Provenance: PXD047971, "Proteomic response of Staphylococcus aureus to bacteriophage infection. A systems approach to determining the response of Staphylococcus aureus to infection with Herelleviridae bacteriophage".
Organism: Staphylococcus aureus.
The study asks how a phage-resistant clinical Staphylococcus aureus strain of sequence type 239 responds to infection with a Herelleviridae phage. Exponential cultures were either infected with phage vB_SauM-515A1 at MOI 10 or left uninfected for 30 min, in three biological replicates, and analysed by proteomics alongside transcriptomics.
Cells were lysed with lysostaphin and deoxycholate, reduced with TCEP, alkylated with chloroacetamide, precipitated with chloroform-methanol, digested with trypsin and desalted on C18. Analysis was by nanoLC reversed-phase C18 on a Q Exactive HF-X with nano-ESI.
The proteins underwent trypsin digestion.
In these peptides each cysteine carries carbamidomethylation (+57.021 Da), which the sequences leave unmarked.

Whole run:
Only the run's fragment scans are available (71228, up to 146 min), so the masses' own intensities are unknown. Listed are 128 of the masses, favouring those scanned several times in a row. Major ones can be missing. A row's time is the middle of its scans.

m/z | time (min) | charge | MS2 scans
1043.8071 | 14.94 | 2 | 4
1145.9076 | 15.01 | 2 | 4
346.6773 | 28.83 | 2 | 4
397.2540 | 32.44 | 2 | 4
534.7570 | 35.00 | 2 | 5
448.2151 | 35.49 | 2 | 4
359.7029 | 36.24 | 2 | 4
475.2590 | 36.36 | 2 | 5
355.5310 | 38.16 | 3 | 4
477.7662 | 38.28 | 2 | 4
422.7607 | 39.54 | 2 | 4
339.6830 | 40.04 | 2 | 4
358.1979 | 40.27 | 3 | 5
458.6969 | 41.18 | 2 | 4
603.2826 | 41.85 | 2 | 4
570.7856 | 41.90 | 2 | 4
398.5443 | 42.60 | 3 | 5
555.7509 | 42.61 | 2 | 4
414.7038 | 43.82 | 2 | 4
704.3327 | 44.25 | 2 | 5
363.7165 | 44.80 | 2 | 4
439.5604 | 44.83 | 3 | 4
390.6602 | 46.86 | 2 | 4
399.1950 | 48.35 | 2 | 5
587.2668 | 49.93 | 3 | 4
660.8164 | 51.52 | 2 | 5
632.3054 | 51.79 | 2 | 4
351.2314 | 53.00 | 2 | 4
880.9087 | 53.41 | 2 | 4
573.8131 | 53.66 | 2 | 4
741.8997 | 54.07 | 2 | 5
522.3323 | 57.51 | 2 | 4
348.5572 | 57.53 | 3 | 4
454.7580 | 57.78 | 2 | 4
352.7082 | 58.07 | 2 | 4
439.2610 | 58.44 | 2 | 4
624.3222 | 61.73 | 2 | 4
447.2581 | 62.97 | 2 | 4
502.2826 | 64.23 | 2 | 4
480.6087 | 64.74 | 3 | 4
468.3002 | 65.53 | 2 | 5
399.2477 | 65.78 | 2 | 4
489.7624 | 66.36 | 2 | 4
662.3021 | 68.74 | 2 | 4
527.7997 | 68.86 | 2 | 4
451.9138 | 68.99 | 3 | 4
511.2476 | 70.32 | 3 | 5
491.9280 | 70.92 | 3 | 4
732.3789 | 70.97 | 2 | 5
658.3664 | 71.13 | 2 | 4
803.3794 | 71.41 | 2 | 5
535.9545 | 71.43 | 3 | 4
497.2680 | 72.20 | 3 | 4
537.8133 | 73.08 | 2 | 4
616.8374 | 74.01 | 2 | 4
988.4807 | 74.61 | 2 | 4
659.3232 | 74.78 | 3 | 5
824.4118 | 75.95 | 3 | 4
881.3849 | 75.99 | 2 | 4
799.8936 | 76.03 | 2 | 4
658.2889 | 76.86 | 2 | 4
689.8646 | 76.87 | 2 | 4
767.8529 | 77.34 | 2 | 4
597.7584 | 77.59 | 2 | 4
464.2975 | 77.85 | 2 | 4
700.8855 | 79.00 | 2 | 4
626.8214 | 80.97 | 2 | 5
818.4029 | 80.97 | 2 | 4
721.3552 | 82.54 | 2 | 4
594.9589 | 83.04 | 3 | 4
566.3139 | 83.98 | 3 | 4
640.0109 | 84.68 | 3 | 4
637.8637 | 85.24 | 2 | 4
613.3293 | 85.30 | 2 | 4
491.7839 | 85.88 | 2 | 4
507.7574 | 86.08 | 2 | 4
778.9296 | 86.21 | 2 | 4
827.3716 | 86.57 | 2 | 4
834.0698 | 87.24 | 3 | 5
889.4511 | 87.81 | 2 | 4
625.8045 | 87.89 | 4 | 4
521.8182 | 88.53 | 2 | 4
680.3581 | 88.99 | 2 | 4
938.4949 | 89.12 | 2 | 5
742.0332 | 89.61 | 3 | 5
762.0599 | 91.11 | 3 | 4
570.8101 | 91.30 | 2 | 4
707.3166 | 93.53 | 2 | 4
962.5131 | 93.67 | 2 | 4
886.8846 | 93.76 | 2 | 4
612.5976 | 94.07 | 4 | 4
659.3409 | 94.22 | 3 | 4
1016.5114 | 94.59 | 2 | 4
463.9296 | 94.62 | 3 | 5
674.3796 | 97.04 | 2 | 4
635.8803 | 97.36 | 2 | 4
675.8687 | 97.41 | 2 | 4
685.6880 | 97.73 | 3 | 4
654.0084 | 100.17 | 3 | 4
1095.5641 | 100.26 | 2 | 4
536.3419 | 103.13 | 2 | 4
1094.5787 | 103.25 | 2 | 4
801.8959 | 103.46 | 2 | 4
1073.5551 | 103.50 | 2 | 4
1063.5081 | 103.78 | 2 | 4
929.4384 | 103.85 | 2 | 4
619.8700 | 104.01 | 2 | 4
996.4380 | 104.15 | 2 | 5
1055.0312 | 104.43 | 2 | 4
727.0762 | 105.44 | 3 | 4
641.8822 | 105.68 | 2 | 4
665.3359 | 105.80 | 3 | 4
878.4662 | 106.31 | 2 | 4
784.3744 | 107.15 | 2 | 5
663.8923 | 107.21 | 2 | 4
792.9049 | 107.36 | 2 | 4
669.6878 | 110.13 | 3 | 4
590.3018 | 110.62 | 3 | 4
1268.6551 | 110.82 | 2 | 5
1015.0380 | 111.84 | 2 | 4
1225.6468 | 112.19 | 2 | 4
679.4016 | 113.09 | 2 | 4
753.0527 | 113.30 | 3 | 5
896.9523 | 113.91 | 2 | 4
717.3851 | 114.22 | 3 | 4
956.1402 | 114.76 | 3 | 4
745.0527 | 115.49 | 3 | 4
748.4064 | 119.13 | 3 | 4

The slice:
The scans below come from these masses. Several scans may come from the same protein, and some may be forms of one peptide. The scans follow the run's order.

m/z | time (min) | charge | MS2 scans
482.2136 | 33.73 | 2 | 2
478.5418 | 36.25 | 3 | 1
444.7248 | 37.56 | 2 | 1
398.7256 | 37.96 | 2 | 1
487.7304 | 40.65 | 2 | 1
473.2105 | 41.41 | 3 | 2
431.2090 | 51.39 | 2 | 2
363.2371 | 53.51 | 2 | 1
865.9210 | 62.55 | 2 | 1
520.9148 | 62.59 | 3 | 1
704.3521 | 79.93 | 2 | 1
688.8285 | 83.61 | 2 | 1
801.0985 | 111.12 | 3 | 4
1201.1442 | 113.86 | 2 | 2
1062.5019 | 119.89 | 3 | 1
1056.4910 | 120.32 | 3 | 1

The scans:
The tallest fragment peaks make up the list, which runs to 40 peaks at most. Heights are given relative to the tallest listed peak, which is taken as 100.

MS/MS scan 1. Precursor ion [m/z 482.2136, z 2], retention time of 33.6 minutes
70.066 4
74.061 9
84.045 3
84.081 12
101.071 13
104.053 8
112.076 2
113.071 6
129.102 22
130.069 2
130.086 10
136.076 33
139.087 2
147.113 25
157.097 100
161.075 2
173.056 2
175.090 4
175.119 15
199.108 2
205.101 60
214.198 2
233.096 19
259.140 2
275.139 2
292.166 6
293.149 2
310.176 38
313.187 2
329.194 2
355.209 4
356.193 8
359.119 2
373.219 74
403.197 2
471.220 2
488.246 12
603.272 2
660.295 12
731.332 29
Leading candidate: TMAGDDPTR (99%)
Source protein: Pyruvate dehydrogenase E1 component subunit alpha (pdhA, P60089)
Fragment annotation:
immonium P 70.066
a1 74.061
immonium M 104.053
internal-GD 173.056
y1 175.119
internal-PT 199.108
a2 205.101
b2 233.096
y2-NH3 259.140
y3-H2O 355.209
y3-NH3 356.193
internal-AGDD 359.119
y3 373.219
y4-NH3 471.220
y4 488.246
y5 603.272
y6 660.295
y7 731.332

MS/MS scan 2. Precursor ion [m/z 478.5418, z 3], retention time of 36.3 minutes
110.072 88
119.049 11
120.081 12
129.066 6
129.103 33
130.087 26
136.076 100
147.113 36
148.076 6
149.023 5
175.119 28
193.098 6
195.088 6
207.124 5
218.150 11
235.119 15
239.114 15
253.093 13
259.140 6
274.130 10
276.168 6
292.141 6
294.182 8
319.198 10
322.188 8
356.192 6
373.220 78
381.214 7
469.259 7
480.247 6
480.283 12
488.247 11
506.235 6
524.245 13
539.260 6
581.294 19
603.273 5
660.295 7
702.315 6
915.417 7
Compared with scan 1, this peptide measures about 470.19 Da heavier. The peaks in common include scan 1's y1, y3, y4, y5 and y6.
Leading candidate: YGPHTM[Oxidation]AGDDPTR (98%)
Source protein: Pyruvate dehydrogenase E1 component subunit alpha (pdhA, P60089)
Fragment annotation:
immonium H 110.072
internal-AG 129.066
immonium Y 136.076
y1 175.119
a2 193.098
internal-PH-CO 207.124
internal-PH 235.119
internal-HT 239.114
y2-NH3 259.140
y2 276.168
internal-GPH 292.141
y3-NH3 356.192
y3 373.220
y4 488.247
y5 603.273
y6 660.295
y9-CH4SO 915.417

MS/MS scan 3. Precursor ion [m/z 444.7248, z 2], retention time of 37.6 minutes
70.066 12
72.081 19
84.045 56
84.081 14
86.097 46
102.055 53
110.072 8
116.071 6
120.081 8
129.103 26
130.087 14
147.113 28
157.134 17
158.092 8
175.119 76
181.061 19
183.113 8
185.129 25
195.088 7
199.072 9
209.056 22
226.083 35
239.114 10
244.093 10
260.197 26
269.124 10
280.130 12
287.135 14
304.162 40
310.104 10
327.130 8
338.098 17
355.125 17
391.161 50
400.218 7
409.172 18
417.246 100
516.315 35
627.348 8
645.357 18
Leading candidate: ENEVIER (99%)
Source protein: Pyruvate dehydrogenase E1 component subunit alpha (pdhA, P60089)
Fragment annotation:
immonium V 72.081
immonium E-H2O 84.045
immonium L/I 86.097
a1 102.055
y1-NH3 158.092
y1 175.119
b2-H2O 226.083
b2 244.093
y2-NH3 287.135
y2 304.162
b3-H2O 355.125
y3-NH3 400.218
y3 417.246
y4 516.315
y5-H2O 627.348
y5 645.357

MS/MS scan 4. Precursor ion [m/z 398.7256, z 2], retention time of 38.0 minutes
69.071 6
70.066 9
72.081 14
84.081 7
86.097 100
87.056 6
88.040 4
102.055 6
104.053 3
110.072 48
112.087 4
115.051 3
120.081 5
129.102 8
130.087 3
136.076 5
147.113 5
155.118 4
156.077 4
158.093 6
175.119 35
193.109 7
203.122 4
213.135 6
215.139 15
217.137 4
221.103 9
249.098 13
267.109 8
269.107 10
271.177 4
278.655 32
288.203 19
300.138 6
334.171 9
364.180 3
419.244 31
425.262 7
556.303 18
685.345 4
Leading candidate: no peptide assigned

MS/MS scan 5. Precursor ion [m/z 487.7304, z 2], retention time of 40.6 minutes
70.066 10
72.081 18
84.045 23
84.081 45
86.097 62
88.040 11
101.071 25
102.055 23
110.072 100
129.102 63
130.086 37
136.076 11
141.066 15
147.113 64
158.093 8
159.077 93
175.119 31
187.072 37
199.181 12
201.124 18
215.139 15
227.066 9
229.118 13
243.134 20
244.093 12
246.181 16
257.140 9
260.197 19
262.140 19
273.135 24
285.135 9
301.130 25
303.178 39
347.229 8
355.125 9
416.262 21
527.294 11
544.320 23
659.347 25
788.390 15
Leading candidate: DAEDQLGAR (99%)
Source protein: Beta-lactamase (Q00626)
Fragment annotation:
immonium E-H2O 84.045
immonium L/I 86.097
a1 88.040
immonium Q 101.071
immonium E 102.055
y1-NH3 158.093
a2 159.077
y1 175.119
b2 187.072
y3 303.178
y4 416.262
y5-NH3 527.294
y5 544.320
y6 659.347
y7 788.390

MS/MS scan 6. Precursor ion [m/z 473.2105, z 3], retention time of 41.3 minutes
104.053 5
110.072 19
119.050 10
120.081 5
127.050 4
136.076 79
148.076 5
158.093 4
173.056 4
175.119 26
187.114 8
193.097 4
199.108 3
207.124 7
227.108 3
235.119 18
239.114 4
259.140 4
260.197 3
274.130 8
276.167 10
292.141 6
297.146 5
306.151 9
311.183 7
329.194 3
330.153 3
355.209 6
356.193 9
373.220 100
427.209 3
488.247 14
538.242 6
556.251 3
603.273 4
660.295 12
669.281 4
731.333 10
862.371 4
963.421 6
Compared with scan 2, this peptide measures about 15.99 Da lighter. The peaks in common include that scan's y1, y2, y3, y4, y5 and y6.
Leading candidate: YGPHTMAGDDPTR (99%)
Source protein: Pyruvate dehydrogenase E1 component subunit alpha (pdhA, P60089)
Fragment annotation:
immonium M 104.053
immonium H 110.072
immonium Y 136.076
y1-NH3 158.093
internal-GD 173.056
y1 175.119
y3^2+ 187.114
a2 193.097
internal-PT 199.108
internal-PH-CO 207.124
internal-PH 235.119
internal-HT 239.114
y2-NH3 259.140
y2 276.167
internal-GPH 292.141
y3-H2O 355.209
y3-NH3 356.193
y3 373.220
y4 488.247
b5-H2O 538.242
b5 556.251
y5 603.273
y6 660.295
b6-H2O 669.281
y7 731.333
y8 862.371
y9 963.421

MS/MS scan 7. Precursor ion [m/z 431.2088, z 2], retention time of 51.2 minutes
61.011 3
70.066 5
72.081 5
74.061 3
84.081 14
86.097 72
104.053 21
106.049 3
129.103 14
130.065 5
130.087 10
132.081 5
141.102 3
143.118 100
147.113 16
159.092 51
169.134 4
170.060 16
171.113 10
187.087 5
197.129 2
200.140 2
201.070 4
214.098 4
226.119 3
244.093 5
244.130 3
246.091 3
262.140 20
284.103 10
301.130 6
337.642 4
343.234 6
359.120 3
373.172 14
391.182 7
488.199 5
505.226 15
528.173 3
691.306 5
Leading candidate: GLWNEDK (99%)
Source protein: Pyruvate dehydrogenase E1 component subunit alpha (pdhA, P60089)
Fragment annotation:
immonium K-NH3 84.081
immonium L/I 86.097
y1-H2O 129.103
y1-NH3 130.087
a2 143.118
y1 147.113
immonium W 159.092
b2 171.113
internal-NE 244.093
y2-H2O 244.130
y2 262.140
internal-WN 301.130
y5-NH3^2+ 337.642
internal-NED 359.120
y3-H2O 373.172
y3 391.182
y4-NH3 488.199
y4 505.226
y5 691.306

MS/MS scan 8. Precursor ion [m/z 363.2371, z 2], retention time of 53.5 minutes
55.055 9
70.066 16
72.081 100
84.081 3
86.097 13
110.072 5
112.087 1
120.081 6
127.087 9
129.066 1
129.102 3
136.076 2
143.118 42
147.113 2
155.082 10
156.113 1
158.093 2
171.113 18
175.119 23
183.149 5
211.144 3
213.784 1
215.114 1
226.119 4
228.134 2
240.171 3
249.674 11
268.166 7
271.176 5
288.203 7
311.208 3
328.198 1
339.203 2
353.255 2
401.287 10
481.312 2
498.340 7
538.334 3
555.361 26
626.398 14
Leading candidate: VAGPLLR (99%)
Source protein: Beta-lactamase (Q00626)
Fragment annotation:
immonium P 70.066
immonium V 72.081
immonium L/I 86.097
immonium R-NH3 112.087
internal-GP-CO 127.087
internal-AG 129.066
a2 143.118
internal-GP 155.082
y1-NH3 158.093
b2 171.113
y1 175.119
internal-PL-CO 183.149
internal-PL 211.144
internal-AGP 226.119
b3 228.134
y4^2+ 249.674
internal-GPL 268.166
y2-NH3 271.176
y2 288.203
internal-AGPL 339.203
y3 401.287
y4-NH3 481.312
y4 498.340
y5-NH3 538.334
y5 555.361
y6 626.398

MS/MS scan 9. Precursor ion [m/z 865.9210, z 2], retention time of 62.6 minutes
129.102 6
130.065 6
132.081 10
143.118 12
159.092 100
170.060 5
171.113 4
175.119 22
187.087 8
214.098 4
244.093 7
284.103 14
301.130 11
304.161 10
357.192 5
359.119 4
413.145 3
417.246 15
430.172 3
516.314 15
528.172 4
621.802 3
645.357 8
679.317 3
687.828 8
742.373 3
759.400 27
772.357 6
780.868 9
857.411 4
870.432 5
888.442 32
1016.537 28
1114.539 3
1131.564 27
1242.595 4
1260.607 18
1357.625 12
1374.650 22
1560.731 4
Relative to scan 3, the neutral mass is about 842.39 Da heavier. The peaks in common include scan 3's y1, y2, y3, y4 and y5.
Leading candidate: GLWNEDKENEVIER (99%)
Source protein: Pyruvate dehydrogenase E1 component subunit alpha (pdhA, P60089)
Fragment annotation:
a2 143.118
immonium W 159.092
b2 171.113
y1 175.119
internal-NE 244.093
internal-WN 301.130
y2 304.161
b3 357.192
internal-NED 359.119
y3 417.246
internal-WNE 430.172
y4 516.314
y10-H2O^2+ 621.802
y5 645.357
y11-NH3^2+ 679.317
y11^2+ 687.828
y6-NH3 742.373
y6 759.400
y12-NH3^2+ 772.357
y12^2+ 780.868
p-NH3^2+ 857.411
y7-H2O 870.432
y7 888.442
y8 1016.537
y9-NH3 1114.539
y9 1131.564
y10-H2O 1242.595
y10 1260.607
y11-NH3 1357.625
y11 1374.650
y12 1560.731

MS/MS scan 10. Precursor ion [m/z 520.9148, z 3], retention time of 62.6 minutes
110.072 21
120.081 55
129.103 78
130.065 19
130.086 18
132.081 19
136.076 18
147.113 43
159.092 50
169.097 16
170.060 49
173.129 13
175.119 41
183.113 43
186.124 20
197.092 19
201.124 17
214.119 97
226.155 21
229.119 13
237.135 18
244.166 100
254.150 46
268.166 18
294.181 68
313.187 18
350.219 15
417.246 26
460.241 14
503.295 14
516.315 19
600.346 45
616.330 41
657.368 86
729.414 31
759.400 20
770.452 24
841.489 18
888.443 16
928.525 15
Against scan 9, the neutral mass is about 170.10 Da lighter. The peaks in common include that scan's y1, y3, y4, y6 and y7.
Leading candidate: WNEDKENEVIER (90%)
Source protein: Pyruvate dehydrogenase E1 component subunit alpha (pdhA, P60089)
Fragment annotation:
immonium W 159.092
y1 175.119
y3 417.246
y4 516.315
y6 759.400
y7 888.443

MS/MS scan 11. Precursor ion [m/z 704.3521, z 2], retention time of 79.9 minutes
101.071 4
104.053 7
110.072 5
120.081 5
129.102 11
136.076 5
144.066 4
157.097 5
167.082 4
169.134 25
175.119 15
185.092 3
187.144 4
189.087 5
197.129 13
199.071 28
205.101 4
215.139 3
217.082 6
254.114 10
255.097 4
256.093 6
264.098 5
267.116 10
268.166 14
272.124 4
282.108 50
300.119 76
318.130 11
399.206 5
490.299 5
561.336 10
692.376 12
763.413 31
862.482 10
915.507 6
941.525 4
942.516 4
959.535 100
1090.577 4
Leading candidate: DTTMPVAMATTLR (99%)
Source protein: Beta-lactamase (Q00626)
Fragment annotation:
immonium M 104.053
internal-PV-CO 169.134
y1 175.119
internal-TL-CO 187.144
a2 189.087
internal-PV 197.129
b2-H2O 199.071
internal-TL 215.139
b2 217.082
internal-PVA 268.166
b3-H2O 300.119
b3 318.130
internal-MPVA 399.206
y4 490.299
y5 561.336
y6 692.376
y7 763.413
y8 862.482
y9-H2O 941.525
y9-NH3 942.516
y9 959.535
y10 1090.577

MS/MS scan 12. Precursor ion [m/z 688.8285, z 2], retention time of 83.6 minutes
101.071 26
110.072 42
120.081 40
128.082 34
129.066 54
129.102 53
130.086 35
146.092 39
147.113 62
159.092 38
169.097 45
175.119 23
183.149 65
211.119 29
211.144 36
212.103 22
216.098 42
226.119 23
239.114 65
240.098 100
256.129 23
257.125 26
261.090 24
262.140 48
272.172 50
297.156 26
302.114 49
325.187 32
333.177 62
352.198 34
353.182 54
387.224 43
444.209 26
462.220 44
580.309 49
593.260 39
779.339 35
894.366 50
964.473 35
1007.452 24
Leading candidate: QQLIDWMEADK (99%)
Source protein: Beta-lactamase (Q00626)
Fragment annotation:
a1 101.071
y1-H2O 129.102
y1-NH3 130.086
y1 147.113
immonium W 159.092
b2-H2O 239.114
b2-NH3 240.098
b2 257.125
internal-ME 261.090
y2 262.140
internal-DW 302.114
y3 333.177
b3-H2O 352.198
b3-NH3 353.182
y4-H2O 444.209
y4 462.220
b5-H2O 580.309
y5 593.260
y6 779.339
y7 894.366
y8 1007.452

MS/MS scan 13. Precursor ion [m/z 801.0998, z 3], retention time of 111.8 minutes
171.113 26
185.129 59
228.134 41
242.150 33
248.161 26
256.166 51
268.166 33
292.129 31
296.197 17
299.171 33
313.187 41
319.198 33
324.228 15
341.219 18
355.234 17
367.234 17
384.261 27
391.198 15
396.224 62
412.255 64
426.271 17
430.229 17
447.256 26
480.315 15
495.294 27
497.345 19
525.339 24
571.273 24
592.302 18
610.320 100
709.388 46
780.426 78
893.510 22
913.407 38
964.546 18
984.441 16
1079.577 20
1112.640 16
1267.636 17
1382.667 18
Leading candidate: AIAVGIPGIQVDGMDALAVYQATK (99%)
Source protein: Pyruvate dehydrogenase E1 component subunit alpha (pdhA, P60089)
Fragment annotation:
internal-AV 171.113
b2 185.129
internal-QV 228.134
internal-IQ 242.150
y2 248.161
b3 256.166
internal-GIP 268.166
internal-YQ 292.129
internal-GIQ 299.171
y3 319.198
internal-IQV 341.219
b4 355.234
internal-VGIP 367.234
a5 384.261
internal-VYQ 391.198
internal-PGIQ 396.224
b5 412.255
y4-NH3 430.229
y4 447.256
internal-PGIQV 495.294
a6 497.345
b6 525.339
y5 610.320
y6 709.388
y7 780.426
y8 893.510
y9 964.546
y10 1079.577
y12 1267.636
y13 1382.667

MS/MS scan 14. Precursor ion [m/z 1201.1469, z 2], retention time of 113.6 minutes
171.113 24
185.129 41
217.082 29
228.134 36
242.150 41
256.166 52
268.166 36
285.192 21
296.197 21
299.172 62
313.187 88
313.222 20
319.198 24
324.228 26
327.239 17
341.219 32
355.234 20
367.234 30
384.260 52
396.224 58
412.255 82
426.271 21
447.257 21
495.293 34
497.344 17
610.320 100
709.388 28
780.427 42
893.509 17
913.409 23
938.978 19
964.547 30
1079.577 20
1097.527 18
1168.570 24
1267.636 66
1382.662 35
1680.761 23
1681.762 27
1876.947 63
Same neutral mass as scan 13, at another charge, but 2 min later. Recurring here: that scan's y5, y6, y7, y8, y9, y10, y12 and y13.
Leading candidate: AIAVGIPGIQVDGMDALAVYQATK (99%)
Source protein: Pyruvate dehydrogenase E1 component subunit alpha (pdhA, P60089)
Fragment annotation:
internal-AV 171.113
b2 185.129
internal-QV 228.134
internal-IQ 242.150
b3 256.166
internal-GIP 268.166
internal-GIQ 299.172
y3 319.198
a4 327.239
internal-IQV 341.219
b4 355.234
internal-VGIP 367.234
a5 384.260
internal-PGIQ 396.224
b5 412.255
y4 447.257
internal-PGIQV 495.293
y5 610.320
y6 709.388
y7 780.427
y8 893.509
y18^2+ 938.978
y9 964.547
y10 1079.577
y12 1267.636
y13 1382.662
y18 1876.947

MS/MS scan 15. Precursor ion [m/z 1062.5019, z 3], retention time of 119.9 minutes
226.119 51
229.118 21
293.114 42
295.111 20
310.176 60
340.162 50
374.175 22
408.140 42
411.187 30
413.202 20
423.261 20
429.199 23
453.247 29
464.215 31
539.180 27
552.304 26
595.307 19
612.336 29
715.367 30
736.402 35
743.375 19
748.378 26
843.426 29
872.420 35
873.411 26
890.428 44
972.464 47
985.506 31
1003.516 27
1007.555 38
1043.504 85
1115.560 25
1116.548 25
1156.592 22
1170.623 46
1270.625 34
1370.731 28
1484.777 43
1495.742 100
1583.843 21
Leading candidate: QTVTSLMEIMYEDM[Oxidation]PQNLAEQYEIYK with an M+2 precursor (85%) or other (15%)
Source protein: Pyruvate dehydrogenase E1 component subunit alpha (pdhA, P60089)
Fragment annotation:
internal-PQ 226.119
internal-YE 293.114
internal-MY 295.111
y2 310.176
internal-PQN 340.162
internal-LME 374.175
internal-YED 408.140
b4-NH3 413.202
y3 423.261
internal-PQNL 453.247
internal-MYED 539.180
y4 552.304
b6-H2O 612.336
y5 715.367
b7-H2O 743.375
y12^2+ 748.378
y6 843.426
b8-H2O 872.420
b8-NH3 873.411
b8 890.428
y7 972.464
b9-H2O 985.506
b9 1003.516
y8 1043.504
b10-H2O 1116.548
y9 1156.592
y10 1270.625
y12 1495.742

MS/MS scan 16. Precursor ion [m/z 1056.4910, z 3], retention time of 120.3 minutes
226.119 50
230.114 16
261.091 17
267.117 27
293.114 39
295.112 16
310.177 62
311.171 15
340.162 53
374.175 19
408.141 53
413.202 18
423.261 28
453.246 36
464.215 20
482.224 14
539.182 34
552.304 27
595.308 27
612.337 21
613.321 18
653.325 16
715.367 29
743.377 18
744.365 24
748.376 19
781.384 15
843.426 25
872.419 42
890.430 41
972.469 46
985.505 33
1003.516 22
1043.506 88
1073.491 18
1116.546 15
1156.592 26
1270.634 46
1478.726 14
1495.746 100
Leading candidate: QTVTSLMEIMYEDMPQNLAEQYEIYK (99%)
Source protein: Pyruvate dehydrogenase E1 component subunit alpha (pdhA, P60089)
Fragment annotation:
internal-PQ 226.119
b2 230.114
internal-ME 261.091
internal-MY-CO 267.117
internal-YE 293.114
internal-MY 295.112
y2 310.177
b3-H2O 311.171
internal-PQN 340.162
internal-LME 374.175
internal-YED 408.141
b4-NH3 413.202
y3 423.261
internal-PQNL 453.246
internal-MYED 539.182
y4 552.304
b6-H2O 612.337
b6-NH3 613.321
internal-PQNLAE 653.325
y5 715.367
b7-H2O 743.377
b7-NH3 744.365
y12^2+ 748.376
y6 843.426
b8-H2O 872.419
b8 890.430
y7 972.469
b9-H2O 985.505
b9 1003.516
y8 1043.506
b10-H2O 1116.546
y9 1156.592
y10 1270.634
y12-NH3 1478.726
y12 1495.746

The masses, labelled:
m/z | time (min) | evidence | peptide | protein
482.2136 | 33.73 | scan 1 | TMAGDDPTR | pdhA
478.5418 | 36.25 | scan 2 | YGPHTM[Oxidation]AGDDPTR | pdhA
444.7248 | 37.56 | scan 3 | ENEVIER | pdhA
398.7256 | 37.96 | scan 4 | not assigned | -
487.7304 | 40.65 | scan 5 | DAEDQLGAR | Beta-lactamase (Q00626)
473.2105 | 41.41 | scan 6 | YGPHTMAGDDPTR | pdhA
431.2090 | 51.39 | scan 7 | GLWNEDK | pdhA
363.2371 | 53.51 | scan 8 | VAGPLLR | Beta-lactamase (Q00626)
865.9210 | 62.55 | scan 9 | GLWNEDKENEVIER | pdhA
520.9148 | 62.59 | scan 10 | WNEDKENEVIER | pdhA
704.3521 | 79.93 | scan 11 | DTTMPVAMATTLR | Beta-lactamase (Q00626)
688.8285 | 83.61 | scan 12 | QQLIDWMEADK | Beta-lactamase (Q00626)
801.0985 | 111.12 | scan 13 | AIAVGIPGIQVDGMDALAVYQATK | pdhA
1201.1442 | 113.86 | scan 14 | AIAVGIPGIQVDGMDALAVYQATK | pdhA
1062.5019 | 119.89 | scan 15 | QTVTSLMEIMYEDM[Oxidation]PQNLAEQYEIYK with an M+2 precursor | pdhA
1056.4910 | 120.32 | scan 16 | QTVTSLMEIMYEDMPQNLAEQYEIYK | pdhA

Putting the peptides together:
- Scans 1, 2, 3, 6, 7, 9, 10, 13, 14, 15 and 16: 8 peptides of Pyruvate dehydrogenase E1 component subunit alpha (pdhA, P60089). These scans cover residues 225-248, 270-282, 309-322 and 340-365 of its 370 residues.
- Scans 5, 8, 11 and 12: 4 peptides of Beta-lactamase (Q00626). These scans cover residues 33-41, 177-189 and 203-220 of its 286 residues.